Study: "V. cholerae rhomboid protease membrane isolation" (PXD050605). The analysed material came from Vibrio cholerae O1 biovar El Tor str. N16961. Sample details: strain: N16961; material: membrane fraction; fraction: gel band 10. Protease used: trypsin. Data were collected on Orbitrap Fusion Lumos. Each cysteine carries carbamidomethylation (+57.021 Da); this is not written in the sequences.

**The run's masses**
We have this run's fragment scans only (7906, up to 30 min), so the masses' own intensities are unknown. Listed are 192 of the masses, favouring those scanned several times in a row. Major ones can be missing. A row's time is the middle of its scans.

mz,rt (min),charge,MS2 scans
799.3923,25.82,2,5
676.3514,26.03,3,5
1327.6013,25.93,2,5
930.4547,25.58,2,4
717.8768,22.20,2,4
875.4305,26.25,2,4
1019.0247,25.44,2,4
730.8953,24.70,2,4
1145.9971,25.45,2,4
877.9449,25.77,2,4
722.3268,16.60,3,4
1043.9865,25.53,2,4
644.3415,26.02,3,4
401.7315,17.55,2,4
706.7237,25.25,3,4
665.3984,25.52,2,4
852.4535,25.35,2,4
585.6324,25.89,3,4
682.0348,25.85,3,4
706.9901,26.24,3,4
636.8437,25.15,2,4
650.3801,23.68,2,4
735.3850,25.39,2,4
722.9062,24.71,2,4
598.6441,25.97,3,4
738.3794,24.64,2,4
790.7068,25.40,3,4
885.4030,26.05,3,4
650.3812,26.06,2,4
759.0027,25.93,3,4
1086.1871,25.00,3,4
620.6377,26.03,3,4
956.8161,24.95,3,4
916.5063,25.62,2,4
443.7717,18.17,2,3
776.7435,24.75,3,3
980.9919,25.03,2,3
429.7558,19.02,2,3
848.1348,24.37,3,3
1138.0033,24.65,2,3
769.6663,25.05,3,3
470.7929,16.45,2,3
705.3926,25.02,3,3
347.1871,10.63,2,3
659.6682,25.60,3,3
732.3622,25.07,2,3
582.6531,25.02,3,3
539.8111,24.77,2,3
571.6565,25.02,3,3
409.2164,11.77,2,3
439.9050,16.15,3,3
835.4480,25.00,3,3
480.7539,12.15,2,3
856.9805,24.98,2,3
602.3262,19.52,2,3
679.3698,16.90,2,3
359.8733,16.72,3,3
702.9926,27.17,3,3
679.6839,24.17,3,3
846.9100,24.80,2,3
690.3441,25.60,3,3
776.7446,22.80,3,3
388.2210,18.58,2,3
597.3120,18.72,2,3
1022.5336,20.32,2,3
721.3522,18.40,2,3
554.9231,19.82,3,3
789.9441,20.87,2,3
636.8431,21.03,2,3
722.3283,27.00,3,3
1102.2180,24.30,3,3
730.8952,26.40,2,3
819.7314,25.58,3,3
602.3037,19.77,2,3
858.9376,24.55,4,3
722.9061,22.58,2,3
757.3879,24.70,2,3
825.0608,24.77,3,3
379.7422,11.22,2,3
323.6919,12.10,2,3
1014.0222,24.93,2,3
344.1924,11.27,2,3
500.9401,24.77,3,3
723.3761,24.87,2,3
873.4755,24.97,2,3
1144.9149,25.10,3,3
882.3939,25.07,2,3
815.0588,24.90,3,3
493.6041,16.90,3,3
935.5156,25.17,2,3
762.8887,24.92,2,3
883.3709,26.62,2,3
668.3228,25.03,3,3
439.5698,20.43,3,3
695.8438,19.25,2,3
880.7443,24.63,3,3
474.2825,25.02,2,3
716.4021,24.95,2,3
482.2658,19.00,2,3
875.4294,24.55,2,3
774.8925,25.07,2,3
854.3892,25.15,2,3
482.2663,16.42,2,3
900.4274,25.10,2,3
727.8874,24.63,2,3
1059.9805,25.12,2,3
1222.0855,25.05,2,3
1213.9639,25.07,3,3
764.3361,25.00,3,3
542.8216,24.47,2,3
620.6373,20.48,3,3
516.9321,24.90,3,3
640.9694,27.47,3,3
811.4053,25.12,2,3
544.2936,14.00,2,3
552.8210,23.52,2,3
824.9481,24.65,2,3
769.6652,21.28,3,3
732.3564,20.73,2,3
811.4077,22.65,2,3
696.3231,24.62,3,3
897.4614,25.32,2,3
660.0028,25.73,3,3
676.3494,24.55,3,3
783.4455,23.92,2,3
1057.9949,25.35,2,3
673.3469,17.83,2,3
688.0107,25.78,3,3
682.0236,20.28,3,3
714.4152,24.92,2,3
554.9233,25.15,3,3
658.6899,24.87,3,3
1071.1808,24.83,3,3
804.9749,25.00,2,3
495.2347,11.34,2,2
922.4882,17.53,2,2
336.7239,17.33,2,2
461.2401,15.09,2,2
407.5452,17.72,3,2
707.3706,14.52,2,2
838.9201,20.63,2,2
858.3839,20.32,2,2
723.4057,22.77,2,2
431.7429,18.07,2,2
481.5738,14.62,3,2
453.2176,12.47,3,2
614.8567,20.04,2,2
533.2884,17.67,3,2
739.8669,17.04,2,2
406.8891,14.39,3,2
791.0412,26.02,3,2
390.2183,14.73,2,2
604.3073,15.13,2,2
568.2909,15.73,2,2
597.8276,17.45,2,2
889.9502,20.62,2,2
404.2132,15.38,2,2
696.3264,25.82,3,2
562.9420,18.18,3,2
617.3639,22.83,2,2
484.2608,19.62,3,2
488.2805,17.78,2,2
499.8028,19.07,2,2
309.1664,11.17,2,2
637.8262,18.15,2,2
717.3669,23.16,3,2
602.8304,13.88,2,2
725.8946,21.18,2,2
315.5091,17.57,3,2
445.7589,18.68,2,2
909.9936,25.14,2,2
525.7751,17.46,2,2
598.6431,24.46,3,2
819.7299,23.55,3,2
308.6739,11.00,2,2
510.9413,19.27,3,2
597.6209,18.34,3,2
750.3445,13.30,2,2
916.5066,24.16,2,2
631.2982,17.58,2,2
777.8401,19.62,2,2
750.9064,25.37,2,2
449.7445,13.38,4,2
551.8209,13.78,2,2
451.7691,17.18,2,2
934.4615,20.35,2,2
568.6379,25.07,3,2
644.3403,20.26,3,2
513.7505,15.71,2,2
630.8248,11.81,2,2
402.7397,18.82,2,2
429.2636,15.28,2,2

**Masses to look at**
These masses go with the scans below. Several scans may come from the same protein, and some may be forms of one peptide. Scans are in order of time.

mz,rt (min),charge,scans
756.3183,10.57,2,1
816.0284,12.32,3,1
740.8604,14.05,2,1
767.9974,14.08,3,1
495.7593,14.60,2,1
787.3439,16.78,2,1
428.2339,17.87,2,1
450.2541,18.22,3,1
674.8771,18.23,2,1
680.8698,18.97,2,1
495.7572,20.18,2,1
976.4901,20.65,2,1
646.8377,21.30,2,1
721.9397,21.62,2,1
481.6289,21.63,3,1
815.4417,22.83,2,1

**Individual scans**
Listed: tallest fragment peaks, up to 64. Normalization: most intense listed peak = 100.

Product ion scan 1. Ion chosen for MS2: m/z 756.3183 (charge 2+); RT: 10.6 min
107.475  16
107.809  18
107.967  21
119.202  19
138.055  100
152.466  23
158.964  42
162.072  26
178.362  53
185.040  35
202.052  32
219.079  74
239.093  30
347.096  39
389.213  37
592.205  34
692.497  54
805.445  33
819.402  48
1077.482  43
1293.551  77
Best candidate: AM(+15.99)SEEESNSAANQK
Confidence: 0.90
Source protein: Sec-independent protein translocase protein TatA (tatA, P57051)
Fragment annotation: 219.079 = b2+ | 389.213 = y3+ | 819.402 = y8+ | 1077.482 = y10+ | 1293.551 = y12+

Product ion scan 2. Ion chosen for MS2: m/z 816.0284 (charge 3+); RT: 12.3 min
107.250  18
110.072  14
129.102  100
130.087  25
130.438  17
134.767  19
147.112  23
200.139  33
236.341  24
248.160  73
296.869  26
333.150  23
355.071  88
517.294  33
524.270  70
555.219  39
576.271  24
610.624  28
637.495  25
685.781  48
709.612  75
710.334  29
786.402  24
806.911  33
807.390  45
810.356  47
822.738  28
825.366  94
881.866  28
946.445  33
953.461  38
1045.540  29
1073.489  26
Best candidate: KAM(+15.99)SEEESNSAANQKDADFETK
Confidence: 0.90
Source protein: Sec-independent protein translocase protein TatA (tatA, P57051)
Fragment annotation: 129.102 = y1-H2O+ | 130.087 = y1-NH3+ | 147.112 = y1+ | 200.139 = b2+ | 248.160 = y2+ | 524.270 = y4+ | 555.219 = b10++ | 710.334 = y6+ | 810.356 = precursor-NH3+++ | 825.366 = y7+ | 953.461 = y8+

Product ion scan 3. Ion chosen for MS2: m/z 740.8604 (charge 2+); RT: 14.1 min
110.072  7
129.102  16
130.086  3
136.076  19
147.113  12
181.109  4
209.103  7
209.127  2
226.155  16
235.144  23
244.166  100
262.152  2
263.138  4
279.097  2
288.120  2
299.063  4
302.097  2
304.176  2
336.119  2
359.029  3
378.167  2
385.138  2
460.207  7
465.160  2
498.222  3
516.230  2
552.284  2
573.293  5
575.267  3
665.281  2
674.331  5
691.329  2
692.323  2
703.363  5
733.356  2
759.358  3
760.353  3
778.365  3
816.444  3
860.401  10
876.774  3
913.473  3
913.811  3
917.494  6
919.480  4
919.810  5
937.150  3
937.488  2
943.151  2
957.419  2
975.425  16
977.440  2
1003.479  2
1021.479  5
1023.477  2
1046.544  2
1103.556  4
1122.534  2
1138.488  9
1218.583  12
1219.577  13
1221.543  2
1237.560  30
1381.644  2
Best candidate: VYDGETLKDTDPK
Confidence: 0.99
Source protein: Serine/threonine kinase YeaG (VC_1872, Q9KQX5)
Fragment annotation: 129.102 = y1-H2O+ | 130.086 = y1-NH3+ | 136.076 = immonium Y | 147.113 = y1+ | 226.155 = y2-H2O+ | 235.144 = a2+ | 244.166 = y2+ | 263.138 = b2+ | 279.097 = int. YD | 288.120 = int. GET | 302.097 = int. DGE | 336.119 = int. YDG | 378.167 = b3+ | 460.207 = int. KDTD | 465.160 = int. YDGE | 552.284 = y10++ | 575.267 = y5+ | 665.281 = b6+ | 691.329 = y12++ | 703.363 = y6+ | 760.353 = b7-H2O+ | 778.365 = b7+ | 816.444 = y7+ | 917.494 = y8+ | 1003.479 = b9-H2O+ | 1021.479 = b9+ | 1046.544 = y9+ | 1103.556 = y10+ | 1122.534 = b10+ | 1218.583 = y11+ | 1219.577 = y11+ iso1 | 1237.560 = b11+ | 1381.644 = y12+

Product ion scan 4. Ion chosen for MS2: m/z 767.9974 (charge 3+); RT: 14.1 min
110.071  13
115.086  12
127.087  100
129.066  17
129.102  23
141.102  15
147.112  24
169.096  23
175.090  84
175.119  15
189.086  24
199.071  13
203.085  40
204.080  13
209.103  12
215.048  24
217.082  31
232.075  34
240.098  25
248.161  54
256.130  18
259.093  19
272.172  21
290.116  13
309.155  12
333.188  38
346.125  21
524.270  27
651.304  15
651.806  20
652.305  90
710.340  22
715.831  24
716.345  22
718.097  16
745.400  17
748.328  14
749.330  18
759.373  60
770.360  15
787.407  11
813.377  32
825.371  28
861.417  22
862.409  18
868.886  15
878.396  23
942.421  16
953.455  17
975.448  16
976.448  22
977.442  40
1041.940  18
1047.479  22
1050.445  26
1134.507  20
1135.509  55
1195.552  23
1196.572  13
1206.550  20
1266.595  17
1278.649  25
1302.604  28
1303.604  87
Compared with scan 2, this peptide measures about 144.09 Da lighter. Shared peaks include that scan's y1+, y2+, y4+, y6+, y7+ and y8+.
Best candidate: AMSEEESNSAANQKDADFETK
Confidence: 0.99
Source protein: Sec-independent protein translocase protein TatA (tatA, P57051)
Fragment annotation: 129.102 = y1-H2O+ | 147.112 = y1+ | 175.090 = a2+ | 203.085 = b2+ | 248.161 = y2+ | 290.116 = b3+ | 346.125 = int. SEE | 524.270 = y4+ | 710.340 = y6+ | 813.377 = y15++ | 825.371 = y7+ | 868.886 = y16-H2O++ | 942.421 = y17++ | 953.455 = y8+ | 1041.940 = y19-NH3++ | 1050.445 = y19++ | 1195.552 = y10+ | 1266.595 = y11+

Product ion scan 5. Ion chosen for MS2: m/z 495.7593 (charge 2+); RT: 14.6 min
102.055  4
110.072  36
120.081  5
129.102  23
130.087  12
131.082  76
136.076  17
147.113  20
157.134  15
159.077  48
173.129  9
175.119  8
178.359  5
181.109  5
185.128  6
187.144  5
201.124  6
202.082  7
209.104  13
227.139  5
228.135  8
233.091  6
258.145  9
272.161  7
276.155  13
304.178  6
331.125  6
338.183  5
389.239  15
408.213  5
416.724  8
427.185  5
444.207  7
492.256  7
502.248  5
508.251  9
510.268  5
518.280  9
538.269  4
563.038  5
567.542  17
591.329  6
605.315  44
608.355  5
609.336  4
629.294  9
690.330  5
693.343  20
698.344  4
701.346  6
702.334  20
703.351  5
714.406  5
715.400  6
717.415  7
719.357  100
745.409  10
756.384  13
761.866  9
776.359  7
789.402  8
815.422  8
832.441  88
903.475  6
Best candidate: SALNSELEK
Confidence: 0.99
Source protein: Serine/threonine kinase YeaG (VC_1872, Q9KQX5)
Fragment annotation: 102.055 = immonium E | 129.102 = y1-H2O+ | 130.087 = y1-NH3+ | 131.082 = a2+ | 147.113 = y1+ | 157.134 = int. AL-CO | 159.077 = b2+ | 185.128 = int. AL | 202.082 = int. NS | 228.135 = int. LN | 258.145 = y2-H2O+ | 272.161 = b3+ | 276.155 = y2+ | 331.125 = int. NSE | 389.239 = y3+ | 408.213 = y7-NH3++ | 416.724 = y7++ | 444.207 = int. LNSE | 518.280 = y4+ | 605.315 = y5+ | 701.346 = y6-H2O+ | 702.334 = y6-NH3+ | 719.357 = y6+ | 815.422 = y7-NH3+ | 832.441 = y7+ | 903.475 = y8+

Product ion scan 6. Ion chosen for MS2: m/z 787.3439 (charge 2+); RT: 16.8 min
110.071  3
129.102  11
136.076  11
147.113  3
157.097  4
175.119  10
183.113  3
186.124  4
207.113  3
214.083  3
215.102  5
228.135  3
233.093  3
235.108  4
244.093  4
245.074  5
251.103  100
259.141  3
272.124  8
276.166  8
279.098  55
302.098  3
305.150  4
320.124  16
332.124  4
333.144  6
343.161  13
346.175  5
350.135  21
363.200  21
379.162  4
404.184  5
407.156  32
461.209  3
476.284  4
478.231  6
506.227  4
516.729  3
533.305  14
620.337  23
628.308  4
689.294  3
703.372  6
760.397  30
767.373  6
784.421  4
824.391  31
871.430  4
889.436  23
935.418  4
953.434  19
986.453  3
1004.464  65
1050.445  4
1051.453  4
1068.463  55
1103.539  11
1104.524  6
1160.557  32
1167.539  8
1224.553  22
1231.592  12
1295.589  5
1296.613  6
Best candidate: DYAGVDEGM(+15.99)SGLSTR
Confidence: 0.99
Source protein: Serine/threonine kinase YeaG (VC_1872, Q9KQX5)
Fragment annotation: 129.102 = int. GV-CO | 136.076 = immonium Y | 157.097 = int. GV | 175.119 = y1+ | 207.113 = int. YA-CO | 215.102 = int. VD | 228.135 = int. AGV | 235.108 = int. YA | 251.103 = a2+ | 259.141 = y2-NH3+ | 272.124 = int. GVD | 276.166 = y2+ | 279.098 = b2+ | 302.098 = int. DEG | 332.124 = b3-H2O+ | 343.161 = int. AGVD | 346.175 = y3-NH3+ | 350.135 = b3+ | 363.200 = y3+ | 379.162 = a4+ | 404.184 = y8-NH3++ | 407.156 = b4+ | 476.284 = y4+ | 478.231 = a5+ | 506.227 = b5+ | 533.305 = y5+ | 620.337 = y6+ | 703.372 = y7-CH4SO+ | 760.397 = y8-CH4SO+ | 767.373 = y7+ | 824.391 = y8+ | 889.436 = y9-CH4SO+ | 935.418 = y9-H2O+ | 953.434 = y9+ | 1004.464 = y10-CH4SO+ | 1050.445 = y10-H2O+ | 1051.453 = y10-H2O+ iso1 | 1068.463 = y10+ | 1103.539 = y11-CH4SO+ | 1160.557 = y12-CH4SO+ | 1167.539 = y11+ | 1224.553 = y12+ | 1231.592 = y13-CH4SO+ | 1295.589 = y13+

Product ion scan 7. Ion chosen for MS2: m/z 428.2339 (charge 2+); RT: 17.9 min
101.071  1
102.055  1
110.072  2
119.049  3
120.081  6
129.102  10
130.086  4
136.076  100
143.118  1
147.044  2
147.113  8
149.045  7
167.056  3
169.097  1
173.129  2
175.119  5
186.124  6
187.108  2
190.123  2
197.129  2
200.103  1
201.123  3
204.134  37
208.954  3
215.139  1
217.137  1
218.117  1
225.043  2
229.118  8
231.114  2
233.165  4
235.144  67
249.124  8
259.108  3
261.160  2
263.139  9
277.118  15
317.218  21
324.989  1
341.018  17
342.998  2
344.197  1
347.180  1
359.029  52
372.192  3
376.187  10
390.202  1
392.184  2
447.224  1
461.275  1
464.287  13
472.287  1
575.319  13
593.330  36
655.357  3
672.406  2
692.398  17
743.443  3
Best candidate: YVEFIGK
Confidence: 0.99
Source protein: Serine/threonine kinase YeaG (VC_1872, Q9KQX5)
Fragment annotation: 102.055 = immonium E | 120.081 = immonium F | 129.102 = y1-H2O+ | 130.086 = y1-NH3+ | 136.076 = immonium Y | 147.113 = y1+ | 186.124 = y2-H2O+ | 187.108 = y2-NH3+ | 201.123 = int. VE-CO | 204.134 = y2+ | 229.118 = int. VE | 233.165 = int. FI-CO | 235.144 = a2+ | 249.124 = int. EF-CO | 259.108 = int. EF-H2O | 261.160 = int. FI | 263.139 = b2+ | 277.118 = int. EF | 317.218 = y3+ | 372.192 = int. EFI-H2O | 376.187 = int. VEF | 390.202 = int. EFI | 392.184 = b3+ | 447.224 = int. EFIG | 464.287 = y4+ | 575.319 = y5-H2O+ | 593.330 = y5+ | 692.398 = y6+

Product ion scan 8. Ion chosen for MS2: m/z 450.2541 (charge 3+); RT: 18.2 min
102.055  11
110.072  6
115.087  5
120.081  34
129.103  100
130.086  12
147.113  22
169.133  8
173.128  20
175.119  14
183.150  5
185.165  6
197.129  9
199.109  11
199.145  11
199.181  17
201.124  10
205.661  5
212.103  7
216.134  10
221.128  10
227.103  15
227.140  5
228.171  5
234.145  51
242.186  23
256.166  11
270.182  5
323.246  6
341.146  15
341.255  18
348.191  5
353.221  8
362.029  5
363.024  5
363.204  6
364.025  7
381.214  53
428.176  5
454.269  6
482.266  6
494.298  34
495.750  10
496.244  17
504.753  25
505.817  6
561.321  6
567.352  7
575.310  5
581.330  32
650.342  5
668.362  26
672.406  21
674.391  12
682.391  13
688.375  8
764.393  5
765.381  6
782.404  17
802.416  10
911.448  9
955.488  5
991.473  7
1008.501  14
Best candidate: LKVPENSSLFSK
Confidence: 0.99
Source protein: Serine/threonine kinase YeaG (VC_1872, Q9KQX5)
Fragment annotation: 102.055 = immonium E | 120.081 = immonium F | 129.103 = y1-H2O+ | 130.086 = y1-NH3+ | 147.113 = y1+ | 169.133 = int. VP-CO | 173.128 = int. SL-CO | 197.129 = int. VP | 199.109 = int. PE-CO | 201.124 = int. SL | 216.134 = y2-H2O+ | 227.103 = int. PE | 228.171 = int. KV | 234.145 = y2+ | 242.186 = b2+ | 323.246 = b3-H2O+ | 341.146 = int. PEN | 341.255 = b3+ | 348.191 = int. SLF | 363.204 = y3-H2O+ | 381.214 = y3+ | 428.176 = int. PENS | 454.269 = int. KVPE | 494.298 = y4+ | 495.750 = y9-H2O++ | 496.244 = y9-NH3++ | 504.753 = y9++ | 567.352 = b5+ | 581.330 = y5+ | 668.362 = y6+ | 764.393 = y7-H2O+ | 765.381 = y7-NH3+ | 782.404 = y7+ | 911.448 = y8+ | 991.473 = y9-NH3+ | 1008.501 = y9+

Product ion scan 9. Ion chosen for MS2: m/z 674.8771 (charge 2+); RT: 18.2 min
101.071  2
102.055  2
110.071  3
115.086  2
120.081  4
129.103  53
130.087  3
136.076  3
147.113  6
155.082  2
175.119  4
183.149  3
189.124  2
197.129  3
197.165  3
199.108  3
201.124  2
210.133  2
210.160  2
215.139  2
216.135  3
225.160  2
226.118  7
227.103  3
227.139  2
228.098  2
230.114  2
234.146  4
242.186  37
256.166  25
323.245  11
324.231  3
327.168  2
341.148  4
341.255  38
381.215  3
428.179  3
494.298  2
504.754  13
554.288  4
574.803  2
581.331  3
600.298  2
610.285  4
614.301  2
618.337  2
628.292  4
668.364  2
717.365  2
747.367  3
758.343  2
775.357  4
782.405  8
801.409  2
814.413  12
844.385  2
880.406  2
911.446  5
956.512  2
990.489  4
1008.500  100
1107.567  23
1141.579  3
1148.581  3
The same neutral mass as scan 8, at another charge and at about the same time. The peaks in common include scan 8's y3+, y4+, y5+, y6+, y7+, y8+, y9+ and y9++.
Best candidate: LKVPENSSLFSK
Confidence: 0.99
Source protein: Serine/threonine kinase YeaG (VC_1872, Q9KQX5)
Fragment annotation: 102.055 = immonium E | 120.081 = immonium F | 129.103 = y1-H2O+ | 130.087 = y1-NH3+ | 147.113 = y1+ | 197.129 = int. VP | 199.108 = int. PE-CO | 201.124 = int. SL | 216.135 = y2-H2O+ | 225.160 = b2-NH3+ | 227.103 = int. PE | 234.146 = y2+ | 242.186 = b2+ | 323.245 = b3-H2O+ | 324.231 = b3-NH3+ | 341.148 = int. PEN | 341.255 = b3+ | 381.215 = y3+ | 428.179 = int. PENS | 494.298 = y4+ | 504.754 = y9++ | 554.288 = y10++ | 581.331 = y5+ | 618.337 = y11++ | 628.292 = int. PENSSL | 668.364 = y6+ | 782.405 = y7+ | 911.446 = y8+ | 990.489 = y9-H2O+ | 1008.500 = y9+ | 1107.567 = y10+

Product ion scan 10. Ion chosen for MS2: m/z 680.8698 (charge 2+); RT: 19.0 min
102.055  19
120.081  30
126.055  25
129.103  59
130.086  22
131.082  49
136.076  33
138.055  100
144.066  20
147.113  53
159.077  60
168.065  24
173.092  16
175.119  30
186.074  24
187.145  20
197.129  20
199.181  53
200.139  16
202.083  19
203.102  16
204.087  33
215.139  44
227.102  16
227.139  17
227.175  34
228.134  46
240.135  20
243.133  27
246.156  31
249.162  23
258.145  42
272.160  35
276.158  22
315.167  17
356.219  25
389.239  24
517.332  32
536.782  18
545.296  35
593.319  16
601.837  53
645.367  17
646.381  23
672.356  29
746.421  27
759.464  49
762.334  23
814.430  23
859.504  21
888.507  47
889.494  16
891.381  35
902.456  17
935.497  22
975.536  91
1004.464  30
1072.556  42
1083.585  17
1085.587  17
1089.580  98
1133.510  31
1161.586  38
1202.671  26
Relative to scan 5, this peptide measures about 370.22 Da heavier. Recurring here: that scan's b2+, b3+, y1+, y2+ and y3+. Moved by the same mass, divided by the ion's charge: scan 5's y4+ to 888.507 (y7+ here), y5+ to 975.536 (y8+ here), y6+ to 1089.580 (y9+ here), y7+ to 1202.671 (y10+ here), y7++ to 601.837 (y10++ here).
Best candidate: SALNSELEKIEK
Confidence: 0.99
Source protein: Serine/threonine kinase YeaG (VC_1872, Q9KQX5)
Fragment annotation: 102.055 = immonium E | 129.103 = y1-H2O+ | 130.086 = y1-NH3+ | 131.082 = a2+ | 147.113 = y1+ | 159.077 = b2+ | 200.139 = int. LN-CO | 202.083 = int. NS | 215.139 = int. EL-CO | 228.134 = int. LN | 243.133 = int. EL | 258.145 = y2-H2O+ | 272.160 = b3+ | 276.158 = y2+ | 315.167 = int. LNS | 389.239 = y3+ | 517.332 = y4+ | 536.782 = y9-NH3++ | 545.296 = y9++ | 593.319 = y10-NH3++ | 601.837 = y10++ | 646.381 = y5+ | 672.356 = precursor-NH3++ | 759.464 = y6+ | 888.507 = y7+ | 975.536 = y8+ | 1072.556 = y9-NH3+ | 1085.587 = b10+ | 1089.580 = y9+ | 1202.671 = y10+
Probably co-isolated: LLELENTDADAR (2+, m/z 680.34): 175.119 = y1+ | 227.175 = b2+ | 246.156 = y2+ | 356.219 = b3+ | 762.334 = y7+ | 891.381 = y8+ | 1004.464 = y9+ | 1133.510 = y10+

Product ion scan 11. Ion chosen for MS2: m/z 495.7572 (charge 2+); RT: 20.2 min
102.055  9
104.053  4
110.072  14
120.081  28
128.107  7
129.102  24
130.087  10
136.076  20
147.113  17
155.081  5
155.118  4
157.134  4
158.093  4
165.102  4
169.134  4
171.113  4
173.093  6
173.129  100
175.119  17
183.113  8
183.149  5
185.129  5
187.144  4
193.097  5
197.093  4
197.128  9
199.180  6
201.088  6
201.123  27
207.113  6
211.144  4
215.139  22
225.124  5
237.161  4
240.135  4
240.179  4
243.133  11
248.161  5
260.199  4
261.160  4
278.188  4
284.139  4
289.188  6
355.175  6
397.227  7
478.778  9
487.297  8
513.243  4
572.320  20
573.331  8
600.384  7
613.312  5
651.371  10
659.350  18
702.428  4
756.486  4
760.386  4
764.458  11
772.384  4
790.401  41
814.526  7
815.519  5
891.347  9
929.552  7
Best candidate: SIMSPWAAK
Confidence: 0.99
Source protein: Serine/threonine kinase YeaG (VC_1872, Q9KQX5)
Fragment annotation: 104.053 = immonium M | 129.102 = y1-H2O+ | 130.087 = y1-NH3+ | 147.113 = y1+ | 173.129 = a2+ | 183.113 = b2-H2O+ | 201.123 = b2+ | 289.188 = y3+ | 355.175 = int. PWA | 572.320 = y5+ | 659.350 = y6+ | 772.384 = y7-H2O+ | 790.401 = y7+

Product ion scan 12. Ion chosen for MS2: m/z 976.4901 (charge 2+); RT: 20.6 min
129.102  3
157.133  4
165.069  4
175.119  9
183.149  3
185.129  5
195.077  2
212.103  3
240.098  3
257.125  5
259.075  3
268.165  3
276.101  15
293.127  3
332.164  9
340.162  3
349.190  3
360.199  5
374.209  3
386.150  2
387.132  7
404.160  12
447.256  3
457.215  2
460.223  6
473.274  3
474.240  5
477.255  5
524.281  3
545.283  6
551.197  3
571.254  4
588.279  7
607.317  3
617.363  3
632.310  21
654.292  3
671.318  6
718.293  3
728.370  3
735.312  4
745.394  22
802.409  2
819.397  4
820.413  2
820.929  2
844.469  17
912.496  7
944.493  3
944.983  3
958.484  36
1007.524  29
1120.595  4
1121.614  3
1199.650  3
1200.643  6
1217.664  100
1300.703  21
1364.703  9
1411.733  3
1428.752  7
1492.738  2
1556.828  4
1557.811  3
Best candidate: ALM(+15.99)QQM(+15.99)PIYVLSANGQR
Confidence: 0.99
Source protein: Serine/threonine kinase YeaG (VC_1872, Q9KQX5)
Fragment annotation: 157.133 = a2+ | 175.119 = y1+ | 185.129 = b2+ | 257.125 = int. QQ | 268.165 = b3-CH4SO+ | 276.101 = int. M(+15.99)Q | 332.164 = b3+ | 360.199 = y3+ | 374.209 = int. PIY | 404.160 = int. M(+15.99)QQ | 457.215 = y4-NH3+ | 460.223 = b4+ | 473.274 = int. PIYV | 474.240 = y4+ | 524.281 = b5-CH4SO+ | 545.283 = y5+ | 551.197 = int. M(+15.99)QQM(+15.99) | 571.254 = b5-NH3+ | 588.279 = b5+ | 632.310 = y6+ | 671.318 = b6-CH4SO+ | 718.293 = b6-NH3+ | 728.370 = y7-NH3+ | 735.312 = b6+ | 745.394 = y7+ | 802.409 = y14-NH3++ | 844.469 = y8+ | 944.493 = precursor-CH4SO++ | 1007.524 = y9+ | 1120.595 = y10+ | 1199.650 = y11-H2O+ | 1200.643 = y11-NH3+ | 1217.664 = y11+ | 1300.703 = y12-CH4SO+ | 1364.703 = y12+ | 1428.752 = y13-CH4SO+ | 1492.738 = y13+

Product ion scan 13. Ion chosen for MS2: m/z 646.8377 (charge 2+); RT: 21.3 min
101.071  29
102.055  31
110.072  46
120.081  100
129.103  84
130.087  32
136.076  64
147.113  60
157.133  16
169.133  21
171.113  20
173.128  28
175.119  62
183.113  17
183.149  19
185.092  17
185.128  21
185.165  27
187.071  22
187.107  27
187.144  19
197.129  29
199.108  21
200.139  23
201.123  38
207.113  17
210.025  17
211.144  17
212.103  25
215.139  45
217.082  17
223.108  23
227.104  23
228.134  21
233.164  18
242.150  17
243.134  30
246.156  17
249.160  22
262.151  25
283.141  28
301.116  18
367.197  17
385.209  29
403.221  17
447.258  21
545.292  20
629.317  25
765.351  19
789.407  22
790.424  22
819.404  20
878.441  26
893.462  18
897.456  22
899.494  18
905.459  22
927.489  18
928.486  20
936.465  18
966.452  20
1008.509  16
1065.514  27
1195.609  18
Best candidate: PGGAITAACFLSK
Confidence: 0.55
Source protein: Cytosol aminopeptidase (pepA, P0C6E1), if the peptide is right
Fragment annotation: 120.081 = immonium F | 129.103 = y1-H2O+ | 130.087 = y1-NH3+ | 147.113 = y1+ | 212.103 = b3+ | 283.141 = b4+ | 897.456 = y8+ | 1195.609 = y12+

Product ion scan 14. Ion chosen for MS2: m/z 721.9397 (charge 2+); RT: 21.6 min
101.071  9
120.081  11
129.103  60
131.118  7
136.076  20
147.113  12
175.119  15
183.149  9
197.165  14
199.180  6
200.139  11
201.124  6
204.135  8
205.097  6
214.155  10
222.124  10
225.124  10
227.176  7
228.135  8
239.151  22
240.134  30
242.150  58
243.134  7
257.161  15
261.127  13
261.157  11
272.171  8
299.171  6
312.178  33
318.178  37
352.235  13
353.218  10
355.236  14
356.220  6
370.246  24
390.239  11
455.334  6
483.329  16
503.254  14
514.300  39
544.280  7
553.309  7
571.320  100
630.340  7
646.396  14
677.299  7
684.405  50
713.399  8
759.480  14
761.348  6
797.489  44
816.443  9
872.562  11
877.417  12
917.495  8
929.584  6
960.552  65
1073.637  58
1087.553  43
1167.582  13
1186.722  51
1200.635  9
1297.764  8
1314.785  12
Best candidate: KQILYLLGPVGGGK
Confidence: 0.99
Source protein: Serine/threonine kinase YeaG (VC_1872, Q9KQX5)
Fragment annotation: 101.071 = immonium Q | 129.103 = y1-H2O+ | 136.076 = immonium Y | 147.113 = y1+ | 199.180 = int. IL-CO | 204.135 = y2+ | 214.155 = int. QI-CO | 227.176 = int. IL | 239.151 = b2-H2O+ | 240.134 = b2-NH3+ | 242.150 = int. QI | 257.161 = b2+ | 261.157 = y3+ | 318.178 = y4+ | 352.235 = b3-H2O+ | 353.218 = b3-NH3+ | 355.236 = int. QIL | 370.246 = b3+ | 390.239 = int. ILY | 455.334 = a4+ | 483.329 = b4+ | 514.300 = y6+ | 571.320 = y7+ | 646.396 = b5+ | 684.405 = y8+ | 759.480 = b6+ | 797.489 = y9+ | 872.562 = b7+ | 929.584 = b8+ | 960.552 = y10+ | 1073.637 = y11+ | 1186.722 = y12+ | 1297.764 = y13-NH3+ | 1314.785 = y13+

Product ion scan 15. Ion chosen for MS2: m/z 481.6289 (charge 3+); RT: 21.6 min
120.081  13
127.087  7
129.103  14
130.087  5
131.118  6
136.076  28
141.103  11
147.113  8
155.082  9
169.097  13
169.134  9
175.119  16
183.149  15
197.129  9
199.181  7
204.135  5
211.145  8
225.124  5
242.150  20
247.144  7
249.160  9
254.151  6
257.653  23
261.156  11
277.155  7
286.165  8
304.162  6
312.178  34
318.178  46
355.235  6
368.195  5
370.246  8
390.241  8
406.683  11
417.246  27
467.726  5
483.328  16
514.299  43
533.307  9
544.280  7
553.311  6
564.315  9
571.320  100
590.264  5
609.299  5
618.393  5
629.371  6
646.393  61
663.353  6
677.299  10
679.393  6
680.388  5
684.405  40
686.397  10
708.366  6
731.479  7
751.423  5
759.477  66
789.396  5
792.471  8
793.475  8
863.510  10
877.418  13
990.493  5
Same neutral mass as scan 14, at another charge and at about the same time. Recurring here: scan 14's b6+, y1+, y2+, y3+, y4+, y6+, y7+ and y8+.
Best candidate: KQILYLLGPVGGGK
Confidence: 0.99
Source protein: Serine/threonine kinase YeaG (VC_1872, Q9KQX5)
Fragment annotation: 120.081 = b2-H2O++ | 127.087 = int. GP-CO | 129.103 = y1-H2O+ | 130.087 = y1-NH3+ | 136.076 = immonium Y | 147.113 = y1+ | 155.082 = int. GP | 169.134 = int. PV-CO | 197.129 = int. PV | 204.135 = y2+ | 242.150 = int. QI | 249.160 = int. LY-CO | 254.151 = int. GPV | 257.653 = y6++ | 261.156 = y3+ | 277.155 = int. LY | 286.165 = y7++ | 318.178 = y4+ | 355.235 = int. QIL | 368.195 = int. PVGGG | 370.246 = b3+ | 390.241 = int. ILY | 417.246 = y5+ | 483.328 = b4+ | 514.299 = y6+ | 571.320 = y7+ | 629.371 = b5-NH3+ | 646.393 = b5+ | 684.405 = y8+ | 731.479 = a6+ | 759.477 = b6+

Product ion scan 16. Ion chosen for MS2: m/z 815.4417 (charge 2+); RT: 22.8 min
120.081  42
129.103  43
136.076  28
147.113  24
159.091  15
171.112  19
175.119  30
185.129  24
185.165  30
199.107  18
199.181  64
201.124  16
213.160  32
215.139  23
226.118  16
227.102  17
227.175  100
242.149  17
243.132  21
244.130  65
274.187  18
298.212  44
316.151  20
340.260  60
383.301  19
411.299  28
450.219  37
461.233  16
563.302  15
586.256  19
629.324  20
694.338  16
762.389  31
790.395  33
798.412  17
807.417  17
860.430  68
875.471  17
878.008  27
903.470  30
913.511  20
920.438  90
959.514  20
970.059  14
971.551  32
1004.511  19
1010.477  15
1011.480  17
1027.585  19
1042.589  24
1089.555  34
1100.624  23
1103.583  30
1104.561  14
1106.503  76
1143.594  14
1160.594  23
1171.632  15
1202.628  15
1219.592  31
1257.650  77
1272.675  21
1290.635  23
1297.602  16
Best candidate: LLLAIGEPEMIDTSK
Confidence: 0.99
Source protein: Serine/threonine kinase YeaG (VC_1872, Q9KQX5)
Fragment annotation: 129.103 = y1-H2O+ | 147.113 = y1+ | 199.181 = a2+ | 227.175 = b2+ | 242.149 = int. AIG | 298.212 = int. LLA | 340.260 = b3+ | 383.301 = a4+ | 411.299 = b4+ | 450.219 = y4+ | 563.302 = y5+ | 586.256 = int. PEMID | 694.338 = y6+ | 920.438 = y8+ | 1106.503 = y10+ | 1219.592 = y11+ | 1290.635 = y12+

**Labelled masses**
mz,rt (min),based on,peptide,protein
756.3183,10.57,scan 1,AM(+15.99)SEEESNSAANQK,tatA
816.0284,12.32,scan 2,KAM(+15.99)SEEESNSAANQKDADFETK,tatA
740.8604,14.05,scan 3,VYDGETLKDTDPK,Serine/threonine kinase YeaG (Q9KQX5)
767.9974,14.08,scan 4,AMSEEESNSAANQKDADFETK,tatA
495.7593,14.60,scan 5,SALNSELEK,Serine/threonine kinase YeaG (Q9KQX5)
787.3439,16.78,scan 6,DYAGVDEGM(+15.99)SGLSTR,Serine/threonine kinase YeaG (Q9KQX5)
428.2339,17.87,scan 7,YVEFIGK,Serine/threonine kinase YeaG (Q9KQX5)
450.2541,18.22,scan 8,LKVPENSSLFSK,Serine/threonine kinase YeaG (Q9KQX5)
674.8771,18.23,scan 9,LKVPENSSLFSK,Serine/threonine kinase YeaG (Q9KQX5)
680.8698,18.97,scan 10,SALNSELEKIEK,Serine/threonine kinase YeaG (Q9KQX5)
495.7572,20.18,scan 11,SIMSPWAAK,Serine/threonine kinase YeaG (Q9KQX5)
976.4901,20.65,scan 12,ALM(+15.99)QQM(+15.99)PIYVLSANGQR,Serine/threonine kinase YeaG (Q9KQX5)
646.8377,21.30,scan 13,PGGAITAACFLSK (uncertain),"pepA, if the peptide is right"
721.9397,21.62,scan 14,KQILYLLGPVGGGK,Serine/threonine kinase YeaG (Q9KQX5)
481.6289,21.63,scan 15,KQILYLLGPVGGGK,Serine/threonine kinase YeaG (Q9KQX5)
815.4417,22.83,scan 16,LLLAIGEPEMIDTSK,Serine/threonine kinase YeaG (Q9KQX5)

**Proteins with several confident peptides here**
- Scans 1, 2 and 4: 3 peptides of Sec-independent protein translocase protein TatA (tatA, P57051). These scans cover residues 41-62 of its 82 residues.
- Scans 3, 5, 6, 7, 8, 9, 10, 11, 12, 14, 15 and 16: 10 peptides of Serine/threonine kinase YeaG (VC_1872, Q9KQX5). These scans cover residues 42-56, 103-116, 125-141, 174-182, 373-384, 387-399, 408-422, 479-485 and 531-542 of its 644 residues.